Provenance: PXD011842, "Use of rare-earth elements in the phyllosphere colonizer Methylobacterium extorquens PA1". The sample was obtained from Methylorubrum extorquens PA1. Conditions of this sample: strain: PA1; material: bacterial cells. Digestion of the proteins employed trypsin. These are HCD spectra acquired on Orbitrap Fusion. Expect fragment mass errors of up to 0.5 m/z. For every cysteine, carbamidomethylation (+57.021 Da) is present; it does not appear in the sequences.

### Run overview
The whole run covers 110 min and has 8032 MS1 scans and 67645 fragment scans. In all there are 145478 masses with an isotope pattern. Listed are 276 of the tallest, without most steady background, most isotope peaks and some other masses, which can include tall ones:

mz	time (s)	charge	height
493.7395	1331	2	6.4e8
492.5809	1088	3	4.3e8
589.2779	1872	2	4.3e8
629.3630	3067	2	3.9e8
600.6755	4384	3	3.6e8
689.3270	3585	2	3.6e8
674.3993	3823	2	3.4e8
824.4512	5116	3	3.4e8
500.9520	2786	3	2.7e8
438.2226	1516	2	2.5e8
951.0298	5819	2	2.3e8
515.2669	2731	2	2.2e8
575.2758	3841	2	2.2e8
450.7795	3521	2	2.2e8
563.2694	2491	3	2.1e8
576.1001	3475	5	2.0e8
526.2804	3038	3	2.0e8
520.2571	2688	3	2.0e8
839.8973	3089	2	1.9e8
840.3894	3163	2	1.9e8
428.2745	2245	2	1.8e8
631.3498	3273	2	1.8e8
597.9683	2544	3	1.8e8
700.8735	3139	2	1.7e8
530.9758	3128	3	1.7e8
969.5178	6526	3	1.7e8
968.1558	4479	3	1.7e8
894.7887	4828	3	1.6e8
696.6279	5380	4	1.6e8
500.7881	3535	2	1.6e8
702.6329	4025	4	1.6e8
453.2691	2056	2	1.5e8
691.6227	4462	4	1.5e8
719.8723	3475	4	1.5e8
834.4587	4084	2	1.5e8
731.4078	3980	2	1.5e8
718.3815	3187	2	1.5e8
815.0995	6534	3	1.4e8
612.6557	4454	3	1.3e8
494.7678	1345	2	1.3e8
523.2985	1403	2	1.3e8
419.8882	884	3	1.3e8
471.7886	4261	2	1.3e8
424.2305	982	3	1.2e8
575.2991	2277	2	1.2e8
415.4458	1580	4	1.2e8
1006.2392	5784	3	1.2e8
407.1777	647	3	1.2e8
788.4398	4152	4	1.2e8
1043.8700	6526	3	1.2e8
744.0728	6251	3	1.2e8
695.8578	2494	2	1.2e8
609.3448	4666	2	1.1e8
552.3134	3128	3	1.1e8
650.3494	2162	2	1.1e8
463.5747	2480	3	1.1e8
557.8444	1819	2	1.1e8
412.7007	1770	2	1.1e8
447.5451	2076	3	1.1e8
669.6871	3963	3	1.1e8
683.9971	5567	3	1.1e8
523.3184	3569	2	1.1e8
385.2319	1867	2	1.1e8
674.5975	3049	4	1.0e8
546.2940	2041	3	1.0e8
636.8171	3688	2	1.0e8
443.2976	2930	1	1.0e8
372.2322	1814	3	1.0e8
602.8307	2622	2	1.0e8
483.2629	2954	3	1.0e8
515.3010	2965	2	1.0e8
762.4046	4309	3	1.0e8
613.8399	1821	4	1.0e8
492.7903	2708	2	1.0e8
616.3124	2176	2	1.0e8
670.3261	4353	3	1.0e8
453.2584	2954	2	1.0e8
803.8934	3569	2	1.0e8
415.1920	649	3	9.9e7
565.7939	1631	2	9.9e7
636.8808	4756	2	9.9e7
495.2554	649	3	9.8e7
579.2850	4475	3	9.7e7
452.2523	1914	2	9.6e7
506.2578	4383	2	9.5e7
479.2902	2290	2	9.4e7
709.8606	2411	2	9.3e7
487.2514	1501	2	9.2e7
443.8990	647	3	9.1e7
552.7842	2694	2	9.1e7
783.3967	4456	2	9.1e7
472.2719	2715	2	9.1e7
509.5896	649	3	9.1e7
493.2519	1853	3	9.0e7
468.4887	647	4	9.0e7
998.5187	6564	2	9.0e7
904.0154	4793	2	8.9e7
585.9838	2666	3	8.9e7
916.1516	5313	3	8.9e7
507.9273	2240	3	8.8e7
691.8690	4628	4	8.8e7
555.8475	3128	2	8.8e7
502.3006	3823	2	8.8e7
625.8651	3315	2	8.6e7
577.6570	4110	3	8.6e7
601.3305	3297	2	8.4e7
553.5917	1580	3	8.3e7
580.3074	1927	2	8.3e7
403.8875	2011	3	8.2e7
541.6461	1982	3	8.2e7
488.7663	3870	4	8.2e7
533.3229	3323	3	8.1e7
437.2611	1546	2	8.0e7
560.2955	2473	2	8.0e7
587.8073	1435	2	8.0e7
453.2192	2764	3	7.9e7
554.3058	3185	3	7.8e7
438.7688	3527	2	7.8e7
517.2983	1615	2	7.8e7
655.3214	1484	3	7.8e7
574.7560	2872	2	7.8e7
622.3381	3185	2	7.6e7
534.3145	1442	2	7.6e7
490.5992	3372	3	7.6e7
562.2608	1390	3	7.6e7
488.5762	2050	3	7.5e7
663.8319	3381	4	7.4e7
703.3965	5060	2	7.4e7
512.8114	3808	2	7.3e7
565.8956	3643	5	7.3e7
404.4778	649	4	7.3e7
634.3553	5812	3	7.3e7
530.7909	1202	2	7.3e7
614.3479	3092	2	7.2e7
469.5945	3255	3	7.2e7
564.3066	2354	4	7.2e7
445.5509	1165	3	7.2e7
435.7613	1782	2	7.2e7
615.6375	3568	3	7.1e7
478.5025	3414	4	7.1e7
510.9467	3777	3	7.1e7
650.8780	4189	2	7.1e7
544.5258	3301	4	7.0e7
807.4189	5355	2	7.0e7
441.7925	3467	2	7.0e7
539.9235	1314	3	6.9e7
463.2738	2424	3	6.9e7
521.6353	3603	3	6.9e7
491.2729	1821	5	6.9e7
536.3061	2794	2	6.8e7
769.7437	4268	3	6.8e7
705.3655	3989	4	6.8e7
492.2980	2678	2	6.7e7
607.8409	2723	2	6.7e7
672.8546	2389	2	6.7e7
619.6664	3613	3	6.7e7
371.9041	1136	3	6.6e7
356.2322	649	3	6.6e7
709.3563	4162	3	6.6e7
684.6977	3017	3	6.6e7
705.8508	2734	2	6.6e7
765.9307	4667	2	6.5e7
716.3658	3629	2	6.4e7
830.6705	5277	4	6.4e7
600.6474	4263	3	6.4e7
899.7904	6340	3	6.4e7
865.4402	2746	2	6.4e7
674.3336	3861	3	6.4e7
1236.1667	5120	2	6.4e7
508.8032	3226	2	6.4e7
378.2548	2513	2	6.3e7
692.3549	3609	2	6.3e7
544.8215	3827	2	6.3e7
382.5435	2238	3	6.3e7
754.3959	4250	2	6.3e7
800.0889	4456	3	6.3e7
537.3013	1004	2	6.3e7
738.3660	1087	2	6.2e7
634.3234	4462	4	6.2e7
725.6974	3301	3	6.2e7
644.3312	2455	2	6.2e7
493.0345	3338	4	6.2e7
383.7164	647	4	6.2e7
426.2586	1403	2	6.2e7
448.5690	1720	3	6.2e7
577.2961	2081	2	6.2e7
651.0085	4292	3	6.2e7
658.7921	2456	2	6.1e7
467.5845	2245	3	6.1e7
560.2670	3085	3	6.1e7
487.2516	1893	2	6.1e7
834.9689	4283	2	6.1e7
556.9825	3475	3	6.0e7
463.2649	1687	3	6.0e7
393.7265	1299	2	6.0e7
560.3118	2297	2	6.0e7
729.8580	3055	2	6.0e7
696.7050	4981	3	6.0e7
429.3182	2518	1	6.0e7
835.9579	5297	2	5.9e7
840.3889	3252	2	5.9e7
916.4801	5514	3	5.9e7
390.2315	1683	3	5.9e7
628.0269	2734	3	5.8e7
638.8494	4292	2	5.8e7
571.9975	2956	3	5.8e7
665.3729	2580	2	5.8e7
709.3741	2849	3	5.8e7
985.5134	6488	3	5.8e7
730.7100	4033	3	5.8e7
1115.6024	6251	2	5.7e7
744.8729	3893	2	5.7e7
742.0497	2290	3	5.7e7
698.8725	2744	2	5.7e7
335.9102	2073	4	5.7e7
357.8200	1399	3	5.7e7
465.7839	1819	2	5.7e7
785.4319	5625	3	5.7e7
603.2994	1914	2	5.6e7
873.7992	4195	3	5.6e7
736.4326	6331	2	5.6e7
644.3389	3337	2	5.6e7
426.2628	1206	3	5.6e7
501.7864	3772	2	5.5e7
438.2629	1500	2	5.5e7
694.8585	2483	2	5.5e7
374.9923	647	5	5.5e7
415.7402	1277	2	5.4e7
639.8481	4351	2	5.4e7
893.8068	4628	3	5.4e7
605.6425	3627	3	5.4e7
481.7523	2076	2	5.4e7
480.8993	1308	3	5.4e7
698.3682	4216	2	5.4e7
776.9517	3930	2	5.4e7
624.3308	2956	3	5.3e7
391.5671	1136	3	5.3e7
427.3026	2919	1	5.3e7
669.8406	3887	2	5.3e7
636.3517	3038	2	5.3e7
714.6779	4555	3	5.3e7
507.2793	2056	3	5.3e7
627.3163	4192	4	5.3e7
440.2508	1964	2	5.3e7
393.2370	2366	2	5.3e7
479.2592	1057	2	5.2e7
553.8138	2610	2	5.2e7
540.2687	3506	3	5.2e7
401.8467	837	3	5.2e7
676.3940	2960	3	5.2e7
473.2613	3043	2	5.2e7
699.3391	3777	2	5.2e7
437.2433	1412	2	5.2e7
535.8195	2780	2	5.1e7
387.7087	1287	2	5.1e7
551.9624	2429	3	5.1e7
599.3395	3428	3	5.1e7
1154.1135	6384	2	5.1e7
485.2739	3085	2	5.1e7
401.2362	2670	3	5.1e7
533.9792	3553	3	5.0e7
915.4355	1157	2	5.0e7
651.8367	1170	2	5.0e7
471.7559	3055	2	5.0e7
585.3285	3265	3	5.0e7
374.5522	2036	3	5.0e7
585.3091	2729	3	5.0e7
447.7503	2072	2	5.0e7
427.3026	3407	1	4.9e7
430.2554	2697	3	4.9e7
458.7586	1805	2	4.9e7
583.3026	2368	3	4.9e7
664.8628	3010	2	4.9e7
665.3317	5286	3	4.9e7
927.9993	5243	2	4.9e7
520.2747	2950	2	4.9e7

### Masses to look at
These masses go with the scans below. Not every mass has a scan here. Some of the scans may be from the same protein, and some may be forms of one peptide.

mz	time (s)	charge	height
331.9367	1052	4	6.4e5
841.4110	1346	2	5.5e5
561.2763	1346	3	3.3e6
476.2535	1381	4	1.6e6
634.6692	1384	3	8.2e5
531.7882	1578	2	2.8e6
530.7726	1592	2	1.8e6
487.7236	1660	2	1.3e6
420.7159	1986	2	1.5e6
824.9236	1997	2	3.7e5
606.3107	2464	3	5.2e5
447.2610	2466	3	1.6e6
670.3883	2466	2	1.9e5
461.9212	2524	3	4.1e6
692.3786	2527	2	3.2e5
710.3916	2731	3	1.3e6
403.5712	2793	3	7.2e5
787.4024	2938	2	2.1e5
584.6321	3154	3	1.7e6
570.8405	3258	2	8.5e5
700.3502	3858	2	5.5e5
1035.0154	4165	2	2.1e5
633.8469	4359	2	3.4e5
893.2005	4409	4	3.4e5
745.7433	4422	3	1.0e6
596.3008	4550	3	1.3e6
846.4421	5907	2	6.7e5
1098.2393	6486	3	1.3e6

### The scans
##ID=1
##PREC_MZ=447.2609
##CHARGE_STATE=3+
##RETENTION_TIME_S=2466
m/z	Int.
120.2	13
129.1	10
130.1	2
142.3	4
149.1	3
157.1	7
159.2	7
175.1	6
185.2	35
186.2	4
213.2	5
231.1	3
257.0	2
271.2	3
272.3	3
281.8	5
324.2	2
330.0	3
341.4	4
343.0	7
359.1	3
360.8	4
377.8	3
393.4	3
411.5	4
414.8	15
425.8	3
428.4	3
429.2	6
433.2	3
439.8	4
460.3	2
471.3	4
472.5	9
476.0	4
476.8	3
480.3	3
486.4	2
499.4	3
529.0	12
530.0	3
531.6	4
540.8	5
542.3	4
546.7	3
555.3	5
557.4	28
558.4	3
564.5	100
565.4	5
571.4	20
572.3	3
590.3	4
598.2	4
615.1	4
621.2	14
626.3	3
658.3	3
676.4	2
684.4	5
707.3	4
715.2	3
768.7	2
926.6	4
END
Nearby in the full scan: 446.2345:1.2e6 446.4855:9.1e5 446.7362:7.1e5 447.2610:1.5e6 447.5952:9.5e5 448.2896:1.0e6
What each peak is:
175.1 → y1+
460.3 → y4+
557.4 → y5+
414.8 → y7++
472.5 → y8++
529.0 → y9++
564.5 → y10++
621.2 → y11++
213.2 → b2+
185.2 → a2+
558.4 → y5+ isotope
Assignment: VIAIDRDPTAIR [99%]
Source protein: Ribosomal RNA small subunit methyltransferase H (rsmH, A9VW37, Methylorubrum extorquens)

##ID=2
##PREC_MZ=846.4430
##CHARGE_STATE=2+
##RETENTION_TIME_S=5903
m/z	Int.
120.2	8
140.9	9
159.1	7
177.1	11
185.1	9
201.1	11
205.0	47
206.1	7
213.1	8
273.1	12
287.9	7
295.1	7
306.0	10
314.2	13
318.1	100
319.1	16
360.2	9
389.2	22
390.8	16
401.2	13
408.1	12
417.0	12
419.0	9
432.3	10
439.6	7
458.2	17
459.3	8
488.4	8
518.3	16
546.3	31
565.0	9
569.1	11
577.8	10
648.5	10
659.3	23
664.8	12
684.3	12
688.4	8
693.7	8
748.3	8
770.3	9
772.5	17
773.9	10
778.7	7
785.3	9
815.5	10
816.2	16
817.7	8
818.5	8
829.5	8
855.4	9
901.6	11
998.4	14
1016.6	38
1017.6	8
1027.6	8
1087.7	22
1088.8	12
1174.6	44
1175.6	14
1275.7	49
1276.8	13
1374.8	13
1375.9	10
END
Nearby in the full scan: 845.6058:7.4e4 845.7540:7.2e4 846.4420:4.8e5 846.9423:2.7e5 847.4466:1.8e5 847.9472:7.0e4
What each peak is:
432.3 → y3+
546.3 → y4+
659.3 → y5+
772.5 → y6+
901.6 → y7+
1016.6 → y8+
1087.7 → y9+
1174.6 → y10+
1275.7 → y11+
1374.8 → y12+
688.4 → y12++
205.0 → b2+
318.1 → b3+
518.3 → b5+
177.1 → a2+
389.2 → a4+
120.2 → imm F
159.1 → imm W
1017.6 → y8+ isotope
1088.8 → y9+ isotope
1175.6 → y10+ isotope
1276.8 → y11+ isotope
1375.9 → y12+ isotope
Assignment: GFLVTSADELINWAR [99%]
Source protein: NADH-quinone oxidoreductase subunit B (nuoB, A9W1N2, Methylorubrum extorquens)

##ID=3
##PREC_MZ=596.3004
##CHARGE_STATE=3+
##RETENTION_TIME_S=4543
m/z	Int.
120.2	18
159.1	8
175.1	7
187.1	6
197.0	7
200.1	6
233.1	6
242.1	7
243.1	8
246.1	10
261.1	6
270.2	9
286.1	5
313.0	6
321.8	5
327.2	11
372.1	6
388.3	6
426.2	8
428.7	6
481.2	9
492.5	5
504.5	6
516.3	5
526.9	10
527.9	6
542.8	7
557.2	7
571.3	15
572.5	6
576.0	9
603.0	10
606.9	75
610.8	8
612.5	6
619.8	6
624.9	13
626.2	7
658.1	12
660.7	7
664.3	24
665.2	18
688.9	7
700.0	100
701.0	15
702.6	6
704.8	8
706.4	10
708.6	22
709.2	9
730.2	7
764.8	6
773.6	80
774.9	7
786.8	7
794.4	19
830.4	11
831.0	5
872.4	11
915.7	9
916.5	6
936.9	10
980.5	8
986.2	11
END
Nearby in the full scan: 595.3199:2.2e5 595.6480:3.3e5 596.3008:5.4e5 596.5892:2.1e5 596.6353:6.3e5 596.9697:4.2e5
What each peak is:
175.1 → y1+
388.3 → y3+
492.5 → y8++
542.8 → y9++
571.3 → y10++
606.9 → y11++
664.3 → y12++
700.0 → y13++
773.6 → y14++
830.4 → y15++
242.1 → b3+
706.4 → y6-NH3+
557.2 → b6-H2O+
120.2 → imm F
Assignment: GALFADAGTLFGYDGRR [99%]
Source protein: Outer membrane protein assembly factor BamA (bamA, B7KZG8, Methylorubrum extorquens)

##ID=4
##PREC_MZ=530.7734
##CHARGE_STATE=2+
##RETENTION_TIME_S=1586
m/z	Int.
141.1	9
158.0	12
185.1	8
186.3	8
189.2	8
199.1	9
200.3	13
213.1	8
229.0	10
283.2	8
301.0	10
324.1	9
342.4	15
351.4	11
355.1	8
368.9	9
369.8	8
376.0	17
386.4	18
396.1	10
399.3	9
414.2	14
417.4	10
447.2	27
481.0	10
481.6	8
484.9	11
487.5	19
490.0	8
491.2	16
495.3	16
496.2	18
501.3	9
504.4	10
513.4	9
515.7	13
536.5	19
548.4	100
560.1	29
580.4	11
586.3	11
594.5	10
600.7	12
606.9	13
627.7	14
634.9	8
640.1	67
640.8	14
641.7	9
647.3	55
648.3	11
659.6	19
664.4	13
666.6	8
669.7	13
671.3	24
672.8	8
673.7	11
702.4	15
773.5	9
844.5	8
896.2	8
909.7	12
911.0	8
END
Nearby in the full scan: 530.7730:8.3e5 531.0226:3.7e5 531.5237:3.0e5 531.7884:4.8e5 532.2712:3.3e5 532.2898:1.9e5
What each peak is:
376.0 → y4+
447.2 → y5+
548.4 → y6+
647.3 → y7+
324.1 → y7++
301.0 → b4+
414.2 → b5+
513.4 → b6+
283.2 → b4-H2O+
495.3 → b6-H2O+
158.0 → a3+ or y1-NH3+
648.3 → y7+ isotope
Assignment: GGADLVTASGGR [99%]
Source protein: Ribosomal RNA small subunit methyltransferase H (rsmH, A9VW37, Methylorubrum extorquens)

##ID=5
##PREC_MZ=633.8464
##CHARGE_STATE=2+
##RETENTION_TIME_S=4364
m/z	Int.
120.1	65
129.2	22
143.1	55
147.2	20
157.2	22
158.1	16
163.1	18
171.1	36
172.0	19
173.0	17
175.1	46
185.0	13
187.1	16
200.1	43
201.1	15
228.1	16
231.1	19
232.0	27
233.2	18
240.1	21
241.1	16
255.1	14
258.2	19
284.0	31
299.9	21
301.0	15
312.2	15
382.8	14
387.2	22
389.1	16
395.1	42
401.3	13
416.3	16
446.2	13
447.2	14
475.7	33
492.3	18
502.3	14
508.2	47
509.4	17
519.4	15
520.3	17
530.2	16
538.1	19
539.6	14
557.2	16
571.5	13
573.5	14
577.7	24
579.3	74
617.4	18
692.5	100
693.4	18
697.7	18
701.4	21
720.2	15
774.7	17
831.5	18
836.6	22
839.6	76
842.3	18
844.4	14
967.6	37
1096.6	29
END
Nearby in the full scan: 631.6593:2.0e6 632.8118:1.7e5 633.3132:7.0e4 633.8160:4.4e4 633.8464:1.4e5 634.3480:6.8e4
What each peak is:
175.1 → y1+
232.0 → y2+
395.1 → y3+
508.2 → y4+
579.3 → y5+
692.5 → y6+
839.6 → y7+
967.6 → y8+
1096.6 → y9+
171.1 → b2+
557.2 → b5-H2O+
143.1 → a2+
844.4 → a8+
120.1 → imm F
509.4 → y4+ isotope
693.4 → y6+ isotope
Assignment: AVEQFLALYGR [99%]
Source protein: TetR family transcriptional regulator (BK022_03460, A0A1S1P9C0, Methylorubrum extorquens)

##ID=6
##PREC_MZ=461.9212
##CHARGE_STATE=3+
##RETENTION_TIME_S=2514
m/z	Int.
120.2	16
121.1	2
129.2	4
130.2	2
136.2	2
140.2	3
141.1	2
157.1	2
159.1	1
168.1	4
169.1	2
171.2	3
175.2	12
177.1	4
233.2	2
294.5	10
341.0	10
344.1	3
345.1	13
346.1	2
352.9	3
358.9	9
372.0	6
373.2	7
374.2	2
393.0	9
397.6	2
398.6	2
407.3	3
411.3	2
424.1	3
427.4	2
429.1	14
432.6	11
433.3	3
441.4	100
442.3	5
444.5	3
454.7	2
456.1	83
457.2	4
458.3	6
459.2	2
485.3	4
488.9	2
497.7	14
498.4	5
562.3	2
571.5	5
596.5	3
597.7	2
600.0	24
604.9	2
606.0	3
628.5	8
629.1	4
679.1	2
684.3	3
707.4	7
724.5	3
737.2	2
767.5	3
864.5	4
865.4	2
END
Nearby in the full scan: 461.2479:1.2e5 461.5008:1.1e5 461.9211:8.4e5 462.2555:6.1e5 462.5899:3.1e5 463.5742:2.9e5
What each peak is:
175.2 → y1+
458.3 → y4+
393.0 → y7++
441.4 → y8++
294.5 → y8+++
497.7 → y9++
571.5 → y10++
600.0 → y11++
628.5 → y12++
344.1 → y3-NH3+
168.1 → b2-H2O+
373.2 → b4-NH3+
485.3 → b5-H2O+
432.6 → y8-H2O++ or y8-NH3++
456.1 → prec-H2O+++
120.2 → imm F
374.2 → b4-NH3+ isotope
459.2 → y4+ isotope
Assignment: QGGFIPGIRPGER [99%]
Source protein: Protein translocase subunit SecY (secY, A0A1S1P9L0, Methylorubrum extorquens)

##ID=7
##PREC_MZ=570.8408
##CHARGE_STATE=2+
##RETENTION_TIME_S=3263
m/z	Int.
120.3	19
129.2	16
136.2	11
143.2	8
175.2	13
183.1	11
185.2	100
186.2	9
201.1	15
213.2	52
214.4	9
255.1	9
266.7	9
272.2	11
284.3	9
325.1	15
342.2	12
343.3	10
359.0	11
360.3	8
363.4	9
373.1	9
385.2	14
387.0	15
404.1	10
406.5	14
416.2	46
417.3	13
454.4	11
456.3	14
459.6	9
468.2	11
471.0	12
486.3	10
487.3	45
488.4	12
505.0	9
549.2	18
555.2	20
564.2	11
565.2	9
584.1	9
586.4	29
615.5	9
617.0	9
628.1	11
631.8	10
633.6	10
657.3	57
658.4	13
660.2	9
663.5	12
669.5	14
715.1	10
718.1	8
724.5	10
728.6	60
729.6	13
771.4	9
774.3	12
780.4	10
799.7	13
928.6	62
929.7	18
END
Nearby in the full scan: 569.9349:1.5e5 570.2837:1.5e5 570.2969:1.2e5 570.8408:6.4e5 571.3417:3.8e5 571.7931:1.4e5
What each peak is:
175.2 → y1+
416.2 → y4+
487.3 → y5+
586.4 → y6+
657.3 → y7+
728.6 → y8+
928.6 → y10+
213.2 → b2+
342.2 → b3+
555.2 → b6+
185.2 → a2+
385.2 → a4+
456.3 → a5+
417.3 → y4+ isotope
488.4 → y5+ isotope
658.4 → y7+ isotope
729.6 → y8+ isotope
929.7 → y10+ isotope
Assignment: LVEAAAVAGALR [99%]
Source protein: Ribonuclease R (rnr, A0AAX3WLK4, Methylorubrum extorquens)

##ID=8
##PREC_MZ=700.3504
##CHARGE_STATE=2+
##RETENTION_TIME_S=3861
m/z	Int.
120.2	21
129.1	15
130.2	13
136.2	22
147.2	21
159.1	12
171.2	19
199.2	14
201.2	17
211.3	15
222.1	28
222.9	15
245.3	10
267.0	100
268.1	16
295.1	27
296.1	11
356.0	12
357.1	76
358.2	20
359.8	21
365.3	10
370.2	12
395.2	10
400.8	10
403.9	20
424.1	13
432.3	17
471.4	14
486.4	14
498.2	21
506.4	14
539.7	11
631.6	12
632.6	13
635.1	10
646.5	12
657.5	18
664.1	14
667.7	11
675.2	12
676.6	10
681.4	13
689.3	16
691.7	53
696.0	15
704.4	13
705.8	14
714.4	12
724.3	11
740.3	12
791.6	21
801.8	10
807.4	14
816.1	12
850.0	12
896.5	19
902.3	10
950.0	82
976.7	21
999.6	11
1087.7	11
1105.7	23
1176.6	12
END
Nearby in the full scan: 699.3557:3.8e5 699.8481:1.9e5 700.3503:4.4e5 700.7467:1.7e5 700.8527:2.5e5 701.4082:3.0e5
What each peak is:
147.2 → y1+
357.1 → y3+
704.4 → y6+
791.6 → y7+
976.7 → y9+
1105.7 → y10+
635.1 → y11++
295.1 → b2+
424.1 → b3+
129.1 → y1-H2O+
267.0 → a2+
691.7 → prec-H2O++
120.2 → imm F
136.2 → imm Y
358.2 → y3+ isotope
Assignment: MYEGQSSFLPLK [99%]
Source protein: Protein translocase subunit SecY (secY, A0A1S1P9L0, Methylorubrum extorquens)

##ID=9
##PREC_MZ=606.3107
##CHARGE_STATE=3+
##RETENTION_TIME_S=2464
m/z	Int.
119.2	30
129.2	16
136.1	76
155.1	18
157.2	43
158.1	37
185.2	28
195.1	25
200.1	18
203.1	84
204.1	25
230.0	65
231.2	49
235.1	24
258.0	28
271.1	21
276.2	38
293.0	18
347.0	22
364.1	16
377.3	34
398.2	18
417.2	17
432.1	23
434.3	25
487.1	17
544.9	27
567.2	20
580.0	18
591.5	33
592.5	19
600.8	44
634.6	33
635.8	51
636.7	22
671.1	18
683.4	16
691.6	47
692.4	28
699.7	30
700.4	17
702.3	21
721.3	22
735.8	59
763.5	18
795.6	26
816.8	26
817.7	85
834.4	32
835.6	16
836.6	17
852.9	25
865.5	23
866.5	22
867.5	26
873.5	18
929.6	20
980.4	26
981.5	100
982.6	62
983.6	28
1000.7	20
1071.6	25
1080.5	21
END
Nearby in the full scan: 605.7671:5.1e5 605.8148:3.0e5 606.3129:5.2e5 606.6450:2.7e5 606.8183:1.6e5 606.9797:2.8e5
What each peak is:
276.2 → y2+
929.6 → y8+
1000.7 → y9+
1071.6 → y10+
635.8 → y12++
699.7 → y13++
735.8 → y14++
185.2 → b2+
683.4 → y6-H2O+
157.2 → a2+
136.1 → imm Y
Assignment: LAYAQAQAAIDGRPDEK [99%]
Source protein: Ribonuclease R (rnr, A0AAX3WLK4, Methylorubrum extorquens)

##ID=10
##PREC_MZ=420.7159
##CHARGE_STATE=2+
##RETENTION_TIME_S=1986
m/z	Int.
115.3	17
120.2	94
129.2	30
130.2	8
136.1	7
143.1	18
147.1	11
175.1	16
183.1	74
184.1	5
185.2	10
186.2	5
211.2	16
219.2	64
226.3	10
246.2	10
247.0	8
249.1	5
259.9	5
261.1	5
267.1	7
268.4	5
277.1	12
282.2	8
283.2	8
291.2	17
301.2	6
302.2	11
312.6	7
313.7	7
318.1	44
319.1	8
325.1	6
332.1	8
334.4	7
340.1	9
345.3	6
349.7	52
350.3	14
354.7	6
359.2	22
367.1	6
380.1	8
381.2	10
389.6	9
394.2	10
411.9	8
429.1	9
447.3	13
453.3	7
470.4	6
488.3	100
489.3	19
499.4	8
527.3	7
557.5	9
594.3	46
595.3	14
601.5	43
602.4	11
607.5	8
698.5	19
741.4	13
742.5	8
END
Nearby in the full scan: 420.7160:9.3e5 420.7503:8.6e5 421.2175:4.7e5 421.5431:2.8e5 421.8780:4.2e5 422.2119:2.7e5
What each peak is:
147.1 → y1+
318.1 → y3+
447.3 → y4+
594.3 → y5+
741.4 → y6+
394.2 → b3+
129.2 → y1-H2O+
301.2 → y3-NH3+
219.2 → a2+
411.9 → prec-H2O++
120.2 → imm F
595.3 → y5+ isotope
742.5 → y6+ isotope
Assignment: VFFEGNK [99%]
Source protein: Outer membrane protein assembly factor BamA (bamA, B7KZG8, Methylorubrum extorquens)

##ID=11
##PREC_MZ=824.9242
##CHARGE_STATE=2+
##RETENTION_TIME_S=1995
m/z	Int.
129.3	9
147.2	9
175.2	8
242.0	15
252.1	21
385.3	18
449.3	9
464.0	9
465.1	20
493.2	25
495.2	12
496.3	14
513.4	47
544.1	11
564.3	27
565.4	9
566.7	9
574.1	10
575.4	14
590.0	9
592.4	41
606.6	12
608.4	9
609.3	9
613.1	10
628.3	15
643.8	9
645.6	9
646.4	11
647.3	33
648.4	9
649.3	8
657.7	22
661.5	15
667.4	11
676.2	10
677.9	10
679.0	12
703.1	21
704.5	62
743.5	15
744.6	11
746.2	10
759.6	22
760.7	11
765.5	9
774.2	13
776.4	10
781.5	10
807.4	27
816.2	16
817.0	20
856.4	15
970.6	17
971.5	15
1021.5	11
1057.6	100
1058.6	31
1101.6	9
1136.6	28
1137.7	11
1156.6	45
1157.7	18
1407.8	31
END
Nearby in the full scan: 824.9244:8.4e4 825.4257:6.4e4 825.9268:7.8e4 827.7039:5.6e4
What each peak is:
175.2 → y1+
385.3 → y3+
513.4 → y4+
628.3 → y5+
743.5 → y6+
856.4 → y7+
970.6 → y8+
1057.6 → y9+
1156.6 → y10+
647.3 → y11++
1407.8 → y13+
704.5 → y13++
493.2 → b5+
592.4 → b6+
1021.5 → b10+
1136.6 → b11+
575.4 → b6-NH3+
661.5 → b7-H2O+
776.4 → b8-NH3+
564.3 → a6+
765.5 → a8+
816.2 → prec-H2O++
1058.6 → y9+ isotope
1137.7 → b11+ isotope
1157.7 → y10+ isotope
Assignment: LQGGHVSNLDDQPLR [99%]
Source protein: Outer membrane protein assembly factor BamA (bamA, B7KZG8, Methylorubrum extorquens)

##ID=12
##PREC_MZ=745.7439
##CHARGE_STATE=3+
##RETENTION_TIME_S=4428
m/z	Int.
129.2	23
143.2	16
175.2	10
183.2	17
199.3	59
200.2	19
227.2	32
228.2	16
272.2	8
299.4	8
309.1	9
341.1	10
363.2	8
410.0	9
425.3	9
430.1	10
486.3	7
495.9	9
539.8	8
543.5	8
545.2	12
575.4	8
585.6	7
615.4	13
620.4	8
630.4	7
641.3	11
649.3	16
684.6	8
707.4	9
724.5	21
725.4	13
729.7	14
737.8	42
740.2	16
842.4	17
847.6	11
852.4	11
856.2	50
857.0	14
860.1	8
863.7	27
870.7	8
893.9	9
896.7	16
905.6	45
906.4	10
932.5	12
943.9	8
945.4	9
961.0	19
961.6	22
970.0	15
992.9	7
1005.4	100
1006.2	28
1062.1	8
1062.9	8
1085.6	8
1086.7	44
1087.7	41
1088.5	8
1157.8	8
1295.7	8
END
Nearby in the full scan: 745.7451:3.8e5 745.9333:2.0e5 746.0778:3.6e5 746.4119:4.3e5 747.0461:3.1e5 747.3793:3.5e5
What each peak is:
175.2 → y1+
486.3 → y4+
615.4 → y5+
842.4 → y7+
1086.7 → y9+
1157.8 → y10+
856.2 → y15++
905.6 → y16++
970.0 → y17++
1005.4 → y18++
1062.1 → y19++
227.2 → b2+
539.8 → b10++
575.4 → b11++
896.7 → y16-H2O++
707.4 → b7-H2O+
199.3 → a2+
Assignment: ILAQVAESEHAPFINEVVLR [99%]
Source protein: Ribonuclease R (rnr, A0AAX3WLK4, Methylorubrum extorquens)

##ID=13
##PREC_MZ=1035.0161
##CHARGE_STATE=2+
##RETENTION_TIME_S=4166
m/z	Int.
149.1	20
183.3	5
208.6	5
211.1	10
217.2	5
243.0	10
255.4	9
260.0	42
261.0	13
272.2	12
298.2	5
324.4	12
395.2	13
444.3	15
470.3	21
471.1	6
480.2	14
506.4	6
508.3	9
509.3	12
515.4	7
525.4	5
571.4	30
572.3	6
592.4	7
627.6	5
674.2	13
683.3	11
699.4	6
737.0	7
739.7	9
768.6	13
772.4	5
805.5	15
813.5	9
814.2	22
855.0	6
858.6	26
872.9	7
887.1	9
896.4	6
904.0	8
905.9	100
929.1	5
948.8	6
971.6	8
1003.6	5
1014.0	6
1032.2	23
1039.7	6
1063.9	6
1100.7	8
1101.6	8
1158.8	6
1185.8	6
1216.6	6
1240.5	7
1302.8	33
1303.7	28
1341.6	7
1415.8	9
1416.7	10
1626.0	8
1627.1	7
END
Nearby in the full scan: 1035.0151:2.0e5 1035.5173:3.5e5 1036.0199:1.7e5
What each peak is:
272.2 → y2+
470.3 → y4+
571.4 → y5+
858.6 → y8+
971.6 → y9+
1100.7 → y10+
1302.8 → y12+
1415.8 → y13+
1626.0 → y15+
813.5 → y15++
905.9 → y17++
260.0 → b2+
444.3 → b4+
255.4 → y2-NH3+
683.3 → y6-NH3+
243.0 → b2-NH3+
739.7 → a7+
471.1 → y4+ isotope
572.3 → y5+ isotope
1303.7 → y12+ isotope
1627.1 → y15+ isotope
Assignment: MQPSPLISDELSAETPTPR [99%]
Source protein: TetR family transcriptional regulator (BK022_03460, A0A1S1P9C0, Methylorubrum extorquens)

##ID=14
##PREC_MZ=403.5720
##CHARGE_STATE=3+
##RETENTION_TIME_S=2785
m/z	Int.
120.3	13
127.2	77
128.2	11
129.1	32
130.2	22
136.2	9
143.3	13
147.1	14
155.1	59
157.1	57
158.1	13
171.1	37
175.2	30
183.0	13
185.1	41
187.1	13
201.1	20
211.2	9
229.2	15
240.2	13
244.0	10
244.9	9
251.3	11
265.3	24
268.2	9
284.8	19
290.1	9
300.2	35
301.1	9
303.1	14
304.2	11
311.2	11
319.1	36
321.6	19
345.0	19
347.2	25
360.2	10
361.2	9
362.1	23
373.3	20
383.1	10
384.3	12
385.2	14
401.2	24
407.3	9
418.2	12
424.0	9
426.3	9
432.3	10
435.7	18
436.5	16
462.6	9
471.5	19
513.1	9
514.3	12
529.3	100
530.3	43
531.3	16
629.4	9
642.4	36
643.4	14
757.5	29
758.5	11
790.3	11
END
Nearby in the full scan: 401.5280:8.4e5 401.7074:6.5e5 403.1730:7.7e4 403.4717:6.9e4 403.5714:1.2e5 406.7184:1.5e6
What each peak is:
147.1 → y1+
303.1 → y2+
432.3 → y3+
529.3 → y4+
642.4 → y5+
757.5 → y6+
471.5 → y8++
155.1 → b2+
268.2 → b3+
129.1 → y1-H2O+
127.2 → a2+
240.2 → a3+
530.3 → y4+ isotope
643.4 → y5+ isotope
758.5 → y6+ isotope
Assignment: GPLALDLPERK [99%]
Source protein: Ribonuclease R (rnr, A0AAX3WLK4, Methylorubrum extorquens)

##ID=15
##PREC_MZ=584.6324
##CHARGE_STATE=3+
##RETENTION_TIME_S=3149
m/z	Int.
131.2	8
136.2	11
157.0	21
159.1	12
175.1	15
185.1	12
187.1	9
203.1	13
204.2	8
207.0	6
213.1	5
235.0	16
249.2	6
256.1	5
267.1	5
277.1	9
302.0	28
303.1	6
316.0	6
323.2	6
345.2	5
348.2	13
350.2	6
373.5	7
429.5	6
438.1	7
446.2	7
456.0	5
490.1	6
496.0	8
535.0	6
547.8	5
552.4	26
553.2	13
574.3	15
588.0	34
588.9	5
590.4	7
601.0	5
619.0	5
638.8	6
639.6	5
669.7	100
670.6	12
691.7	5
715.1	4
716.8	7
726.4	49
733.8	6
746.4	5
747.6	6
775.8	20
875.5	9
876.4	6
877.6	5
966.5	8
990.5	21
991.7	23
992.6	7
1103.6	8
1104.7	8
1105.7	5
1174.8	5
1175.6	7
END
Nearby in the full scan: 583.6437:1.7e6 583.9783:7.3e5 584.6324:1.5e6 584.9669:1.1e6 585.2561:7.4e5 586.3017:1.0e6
What each peak is:
175.1 → y1+
345.2 → y3+
574.3 → y5+
746.4 → y7+
875.5 → y8+
990.5 → y9+
496.0 → y9++
1103.6 → y10+
552.4 → y10++
588.0 → y11++
669.7 → y12++
726.4 → y13++
775.8 → y14++
203.1 → b2+
302.0 → b3+
157.0 → y1-H2O+
185.1 → b2-H2O+
136.2 → imm Y
876.4 → y8+ isotope
Assignment: SDVIYAIDEGDKTGIR [99%]
Source protein: Outer membrane protein assembly factor BamA (bamA, B7KZG8, Methylorubrum extorquens)

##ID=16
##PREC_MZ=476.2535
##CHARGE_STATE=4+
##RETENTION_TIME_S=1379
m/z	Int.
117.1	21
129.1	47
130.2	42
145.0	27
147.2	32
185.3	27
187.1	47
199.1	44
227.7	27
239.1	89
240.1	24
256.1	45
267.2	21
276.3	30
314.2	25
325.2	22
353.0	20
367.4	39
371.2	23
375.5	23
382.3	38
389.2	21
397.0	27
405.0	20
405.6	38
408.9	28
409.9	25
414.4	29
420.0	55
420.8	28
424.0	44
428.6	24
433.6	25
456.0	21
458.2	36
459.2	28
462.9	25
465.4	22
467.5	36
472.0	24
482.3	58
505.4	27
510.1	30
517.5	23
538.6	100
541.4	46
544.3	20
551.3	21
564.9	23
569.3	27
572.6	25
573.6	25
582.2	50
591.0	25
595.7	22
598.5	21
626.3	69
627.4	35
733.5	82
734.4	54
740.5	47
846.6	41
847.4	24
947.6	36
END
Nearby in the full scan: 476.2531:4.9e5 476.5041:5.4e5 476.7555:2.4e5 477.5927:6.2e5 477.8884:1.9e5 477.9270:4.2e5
What each peak is:
147.2 → y1+
276.3 → y2+
389.2 → y3+
517.5 → y4+
733.5 → y6+
367.4 → y6++
846.6 → y7+
424.0 → y7++
947.6 → y8+
510.1 → y9++
538.6 → y10++
582.2 → y11++
256.1 → b2+
482.3 → b4+
569.3 → b5+
626.3 → b6+
740.5 → b7+
414.4 → b8++
551.3 → b5-H2O+
325.2 → a3+
472.0 → prec-H2O++++
627.4 → b6+ isotope
847.4 → y7+ isotope
Assignment: VRPESGNSGATLSEKLEK [99%]
Source protein: Serine/threonine protein kinase (KEC54_05000, A0AAX3WHY4, Methylorubrum extorquens)

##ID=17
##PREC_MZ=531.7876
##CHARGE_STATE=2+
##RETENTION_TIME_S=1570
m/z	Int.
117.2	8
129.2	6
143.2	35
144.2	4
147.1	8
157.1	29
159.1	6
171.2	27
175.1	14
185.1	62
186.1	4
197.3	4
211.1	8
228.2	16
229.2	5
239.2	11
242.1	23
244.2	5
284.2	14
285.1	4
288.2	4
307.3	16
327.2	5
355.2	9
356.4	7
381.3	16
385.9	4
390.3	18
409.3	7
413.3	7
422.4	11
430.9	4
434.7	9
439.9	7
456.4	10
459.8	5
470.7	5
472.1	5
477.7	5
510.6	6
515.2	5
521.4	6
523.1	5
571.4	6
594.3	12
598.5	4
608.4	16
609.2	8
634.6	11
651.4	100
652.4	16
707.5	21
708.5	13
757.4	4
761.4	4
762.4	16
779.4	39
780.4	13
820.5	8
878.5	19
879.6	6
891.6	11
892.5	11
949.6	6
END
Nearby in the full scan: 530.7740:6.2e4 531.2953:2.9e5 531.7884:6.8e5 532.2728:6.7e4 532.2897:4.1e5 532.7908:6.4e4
What each peak is:
175.1 → y1+
409.3 → y3+
594.3 → y5+
651.4 → y6+
779.4 → y7+
390.3 → y7++
878.5 → y8+
439.9 → y8++
949.6 → y9+
185.1 → b2+
284.2 → b3+
228.2 → y2-H2O+
761.4 → y7-H2O+
762.4 → y7-NH3+
157.1 → a2+ or y1-H2O+
652.4 → y6+ isotope
780.4 → y7+ isotope
879.6 → y8+ isotope
Assignment: LAVQGGQYAR [99%]
Source protein: Outer membrane protein assembly factor BamA (bamA, B7KZG8, Methylorubrum extorquens)

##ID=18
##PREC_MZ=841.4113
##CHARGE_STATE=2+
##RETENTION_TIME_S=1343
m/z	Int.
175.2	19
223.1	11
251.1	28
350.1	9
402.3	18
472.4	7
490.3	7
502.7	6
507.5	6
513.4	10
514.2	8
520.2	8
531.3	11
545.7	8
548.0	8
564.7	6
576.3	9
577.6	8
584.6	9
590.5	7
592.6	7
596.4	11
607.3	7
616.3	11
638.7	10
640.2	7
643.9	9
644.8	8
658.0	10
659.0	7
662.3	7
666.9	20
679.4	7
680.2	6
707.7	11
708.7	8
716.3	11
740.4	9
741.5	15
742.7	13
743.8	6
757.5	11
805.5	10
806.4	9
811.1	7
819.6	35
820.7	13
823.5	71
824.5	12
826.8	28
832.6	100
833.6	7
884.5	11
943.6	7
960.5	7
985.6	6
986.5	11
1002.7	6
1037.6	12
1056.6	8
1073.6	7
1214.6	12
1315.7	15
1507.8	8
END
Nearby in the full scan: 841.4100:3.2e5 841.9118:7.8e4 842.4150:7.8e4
What each peak is:
175.2 → y1+
402.3 → y3+
531.3 → y4+
757.5 → y6+
1002.7 → y9+
1073.6 → y10+
616.3 → y12++
666.9 → y13++
716.3 → y14++
251.1 → b2+
350.1 → b3+
1507.8 → b15+
513.4 → y4-H2O+
740.4 → y6-NH3+
884.5 → y8-NH3+
985.6 → y9-NH3+
1056.6 → y10-NH3+
1214.6 → y12-NH3+
607.3 → y12-H2O++
1315.7 → y13-NH3+
658.0 → y13-H2O++
490.3 → b5-H2O+
662.3 → b7-H2O+
223.1 → a2+
832.6 → prec-H2O++
Assignment: SYVTGTATGSPEEARR [99%]
Source protein: Outer membrane protein assembly factor BamA (bamA, B7KZG8, Methylorubrum extorquens)

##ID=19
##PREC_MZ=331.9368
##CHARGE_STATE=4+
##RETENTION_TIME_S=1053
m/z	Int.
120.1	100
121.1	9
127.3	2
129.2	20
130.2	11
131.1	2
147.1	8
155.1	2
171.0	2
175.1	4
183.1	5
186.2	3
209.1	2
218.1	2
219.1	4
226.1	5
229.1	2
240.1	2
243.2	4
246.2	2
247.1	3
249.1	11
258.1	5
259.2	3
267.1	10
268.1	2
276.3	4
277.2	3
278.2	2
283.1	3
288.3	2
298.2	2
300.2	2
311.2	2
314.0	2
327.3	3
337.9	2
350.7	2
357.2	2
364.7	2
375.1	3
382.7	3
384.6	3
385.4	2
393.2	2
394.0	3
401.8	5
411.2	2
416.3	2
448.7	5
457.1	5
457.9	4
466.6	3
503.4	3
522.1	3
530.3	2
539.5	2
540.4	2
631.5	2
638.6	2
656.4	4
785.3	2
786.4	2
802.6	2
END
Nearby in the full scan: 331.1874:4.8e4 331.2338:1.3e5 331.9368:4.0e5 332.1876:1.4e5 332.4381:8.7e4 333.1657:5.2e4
What each peak is:
147.1 → y1+
276.3 → y2+
375.1 → y3+
503.4 → y4+
249.1 → y6+++
802.6 → y7+
401.8 → y7++
247.1 → b2+
129.2 → y1-H2O+
357.2 → y3-H2O+
219.1 → a2+
120.1 → imm F
Assignment: VFFEGNKKVEK [99%]
Source protein: Outer membrane protein assembly factor BamA (bamA, B7KZG8, Methylorubrum extorquens)

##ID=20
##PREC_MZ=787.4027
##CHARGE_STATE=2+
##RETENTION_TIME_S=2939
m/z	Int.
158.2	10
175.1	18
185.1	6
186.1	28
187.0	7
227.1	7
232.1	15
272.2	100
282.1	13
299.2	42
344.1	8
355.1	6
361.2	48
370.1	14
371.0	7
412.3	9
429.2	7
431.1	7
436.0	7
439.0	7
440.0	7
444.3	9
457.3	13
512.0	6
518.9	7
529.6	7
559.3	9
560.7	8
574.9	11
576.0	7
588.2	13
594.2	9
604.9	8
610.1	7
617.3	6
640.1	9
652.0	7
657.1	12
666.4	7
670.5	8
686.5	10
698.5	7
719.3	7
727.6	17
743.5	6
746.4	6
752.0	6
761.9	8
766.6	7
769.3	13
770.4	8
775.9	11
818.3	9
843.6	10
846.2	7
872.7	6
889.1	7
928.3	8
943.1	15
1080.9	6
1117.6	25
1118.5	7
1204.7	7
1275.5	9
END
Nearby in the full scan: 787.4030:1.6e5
What each peak is:
175.1 → y1+
272.2 → y2+
1117.6 → y10+
559.3 → y10++
1204.7 → y11+
1275.5 → y12+
186.1 → b2+
299.2 → b3+
457.3 → b5+
282.1 → b3-NH3+
429.2 → a5+
158.2 → a2+ or y1-NH3+
370.1 → b4+ or y3-NH3+
1118.5 → y10+ isotope
Assignment: NALASPATQYVADPR [90%]
Source protein: Putative extracellular solute-binding protein, putative sulfonate-binding protein (TK0001_2377, A0A2N9ANT0, Methylorubrum extorquens)

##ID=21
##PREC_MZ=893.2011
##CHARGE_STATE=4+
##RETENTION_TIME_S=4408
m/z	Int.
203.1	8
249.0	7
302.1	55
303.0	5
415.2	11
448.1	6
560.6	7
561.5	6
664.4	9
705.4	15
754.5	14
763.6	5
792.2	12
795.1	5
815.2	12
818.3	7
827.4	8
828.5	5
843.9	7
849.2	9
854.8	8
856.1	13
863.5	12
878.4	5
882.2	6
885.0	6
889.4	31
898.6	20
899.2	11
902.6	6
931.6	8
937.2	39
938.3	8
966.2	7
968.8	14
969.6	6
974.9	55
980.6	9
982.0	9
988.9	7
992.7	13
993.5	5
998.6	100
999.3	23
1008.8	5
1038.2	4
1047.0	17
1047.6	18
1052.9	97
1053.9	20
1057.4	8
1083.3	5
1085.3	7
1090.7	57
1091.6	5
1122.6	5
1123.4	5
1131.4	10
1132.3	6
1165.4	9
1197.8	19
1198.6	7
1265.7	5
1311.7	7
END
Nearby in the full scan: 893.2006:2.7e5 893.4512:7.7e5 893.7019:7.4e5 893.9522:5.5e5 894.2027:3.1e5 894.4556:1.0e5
What each peak is:
448.1 → y4+
664.4 → y6+
827.4 → y7+
898.6 → y8+
1197.8 → y11+
937.2 → y25+++
974.9 → y26+++
1052.9 → y28+++
203.1 → b2+
302.1 → b3+
415.2 → b4+
1057.4 → b19++
705.4 → b19+++
754.5 → b20+++
1122.6 → y10-H2O+
792.2 → b21+++ or y21-H2O+++
998.6 → b27+++ or y27+++
828.5 → y7+ isotope
1198.6 → y11+ isotope
Assignment: SDVIYAIDEGDKTGIREIHFIGNQAYSESTLK [99%]
Source protein: Outer membrane protein assembly factor BamA (bamA, B7KZG8, Methylorubrum extorquens)

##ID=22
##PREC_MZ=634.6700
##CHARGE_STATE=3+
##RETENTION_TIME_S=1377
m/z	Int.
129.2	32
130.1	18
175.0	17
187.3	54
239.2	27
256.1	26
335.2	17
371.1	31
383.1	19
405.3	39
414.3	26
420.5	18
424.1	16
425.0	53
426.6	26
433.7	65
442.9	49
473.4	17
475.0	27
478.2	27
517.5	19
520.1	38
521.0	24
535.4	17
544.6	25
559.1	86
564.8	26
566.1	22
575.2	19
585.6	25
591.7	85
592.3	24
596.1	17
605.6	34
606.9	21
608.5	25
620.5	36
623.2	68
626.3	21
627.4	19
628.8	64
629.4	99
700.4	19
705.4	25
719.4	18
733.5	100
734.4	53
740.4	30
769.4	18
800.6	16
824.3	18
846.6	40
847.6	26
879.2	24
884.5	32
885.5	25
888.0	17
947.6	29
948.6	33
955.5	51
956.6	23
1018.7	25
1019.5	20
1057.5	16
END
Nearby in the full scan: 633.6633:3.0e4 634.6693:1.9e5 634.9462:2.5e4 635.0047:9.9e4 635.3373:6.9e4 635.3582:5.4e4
Same neutral mass as scan 16, at another charge and at about the same time. The peaks in common include that scan's b2+, b6+, b7+, b8++, y6+, y7+ and y8+.
What each peak is:
733.5 → y6+
846.6 → y7+
947.6 → y8+
1018.7 → y9+
426.6 → y12+++
256.1 → b2+
626.3 → b6+
740.4 → b7+
414.3 → b8++
884.5 → b9+
442.9 → b9++
955.5 → b10+
478.2 → b10++
585.6 → b12++
239.2 → b2-NH3+
608.5 → b6-H2O+
517.5 → y4+ or y15+++
734.4 → y6+ isotope
847.6 → y7+ isotope
956.6 → b10+ isotope
1019.5 → y9+ isotope
Assignment: VRPESGNSGATLSEKLEK [99%]
Source protein: Serine/threonine protein kinase (KEC54_05000, A0AAX3WHY4, Methylorubrum extorquens)

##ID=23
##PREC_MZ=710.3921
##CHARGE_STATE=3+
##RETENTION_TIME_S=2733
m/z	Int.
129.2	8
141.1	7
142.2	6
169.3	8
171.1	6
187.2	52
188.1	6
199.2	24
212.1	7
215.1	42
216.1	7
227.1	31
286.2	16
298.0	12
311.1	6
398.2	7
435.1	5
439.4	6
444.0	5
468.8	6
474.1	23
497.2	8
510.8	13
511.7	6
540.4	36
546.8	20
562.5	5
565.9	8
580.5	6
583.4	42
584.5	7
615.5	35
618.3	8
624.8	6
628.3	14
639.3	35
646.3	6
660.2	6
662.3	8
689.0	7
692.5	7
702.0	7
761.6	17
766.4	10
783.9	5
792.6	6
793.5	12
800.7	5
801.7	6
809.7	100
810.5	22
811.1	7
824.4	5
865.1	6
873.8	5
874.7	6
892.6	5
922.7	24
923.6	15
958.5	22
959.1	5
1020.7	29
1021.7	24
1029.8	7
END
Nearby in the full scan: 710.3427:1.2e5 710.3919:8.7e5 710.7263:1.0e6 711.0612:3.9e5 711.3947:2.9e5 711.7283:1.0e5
What each peak is:
583.4 → y6+
923.6 → y9+
1020.7 → y10+
510.8 → y10++
662.3 → y13++
474.1 → y14+++
809.7 → y16++
540.4 → y16+++
922.7 → y18++
615.5 → y18+++
958.5 → y19++
639.3 → y19+++
215.1 → b2+
286.2 → b3+
129.2 → y1-H2O+
692.5 → b7-H2O+
187.2 → a2+
584.5 → y6+ isotope
1021.7 → y10+ isotope
Assignment: TIAPEPTPNSTPVIKPPGNAK [90%]
Source protein: Serine/threonine protein kinase (KEC54_05000, A0AAX3WHY4, Methylorubrum extorquens)

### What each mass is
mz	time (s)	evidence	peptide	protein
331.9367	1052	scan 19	VFFEGNKKVEK	bamA
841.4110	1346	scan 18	SYVTGTATGSPEEARR	bamA
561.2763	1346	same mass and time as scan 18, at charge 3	SYVTGTATGSPEEARR	bamA
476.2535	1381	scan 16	VRPESGNSGATLSEKLEK	Serine/threonine protein kinase (A0AAX3WHY4)
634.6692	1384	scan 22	VRPESGNSGATLSEKLEK	Serine/threonine protein kinase (A0AAX3WHY4)
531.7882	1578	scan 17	LAVQGGQYAR	bamA
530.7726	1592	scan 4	GGADLVTASGGR	rsmH
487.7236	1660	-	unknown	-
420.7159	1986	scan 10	VFFEGNK	bamA
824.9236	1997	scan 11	LQGGHVSNLDDQPLR	bamA
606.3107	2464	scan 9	LAYAQAQAAIDGRPDEK	rnr
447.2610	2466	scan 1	VIAIDRDPTAIR	rsmH
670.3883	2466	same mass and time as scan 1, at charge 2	VIAIDRDPTAIR	rsmH
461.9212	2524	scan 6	QGGFIPGIRPGER	secY
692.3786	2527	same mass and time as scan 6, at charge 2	QGGFIPGIRPGER	secY
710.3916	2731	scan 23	TIAPEPTPNSTPVIKPPGNAK	Serine/threonine protein kinase (A0AAX3WHY4)
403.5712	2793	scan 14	GPLALDLPERK	rnr
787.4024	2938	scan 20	NALASPATQYVADPR	Putative extracellular solute-binding protein, putative sulfonate-binding protein (A0A2N9ANT0)
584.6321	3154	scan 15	SDVIYAIDEGDKTGIR	bamA
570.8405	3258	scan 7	LVEAAAVAGALR	rnr
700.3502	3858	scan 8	MYEGQSSFLPLK	secY
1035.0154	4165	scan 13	MQPSPLISDELSAETPTPR	TetR family transcriptional regulator (A0A1S1P9C0)
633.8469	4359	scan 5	AVEQFLALYGR	TetR family transcriptional regulator (A0A1S1P9C0)
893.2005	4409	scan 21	SDVIYAIDEGDKTGIREIHFIGNQAYSESTLK	bamA
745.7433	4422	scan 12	ILAQVAESEHAPFINEVVLR	rnr
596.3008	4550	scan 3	GALFADAGTLFGYDGRR	bamA
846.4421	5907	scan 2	GFLVTSADELINWAR	nuoB
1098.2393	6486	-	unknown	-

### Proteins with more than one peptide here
- Scans 1 and 4: 2 peptides of Ribosomal RNA small subunit methyltransferase H (rsmH, A9VW37, Methylorubrum extorquens). These scans cover residues 63-86 of its 351 residues.
- Scans 3, 10, 11, 15, 17, 18, 19 and 21: 8 peptides of Outer membrane protein assembly factor BamA (bamA, B7KZG8, Methylorubrum extorquens). These scans cover residues 53-68, 101-111, 164-195, 461-470, 664-678 and 740-756 of its 854 residues.
- Scans 5 and 13: 2 peptides of TetR family transcriptional regulator (BK022_03460, A0A1S1P9C0, Methylorubrum extorquens). These scans cover residues 1-19 and 202-212 of its 215 residues.
- Scans 6 and 8: 2 peptides of Protein translocase subunit SecY (secY, A0A1S1P9L0, Methylorubrum extorquens). These scans cover residues 257-268 and 349-361 of its 447 residues.
- Scans 7, 9, 12 and 14: 4 peptides of Ribonuclease R (rnr, A0AAX3WLK4, Methylorubrum extorquens). These scans cover residues 389-405, 432-442, 529-548 and 710-721 of its 788 residues.
- Scans 16, 22 and 23: 2 peptides of Serine/threonine protein kinase (KEC54_05000, A0AAX3WHY4, Methylorubrum extorquens). These scans cover residues 51-68 and 85-105 of its 105 residues.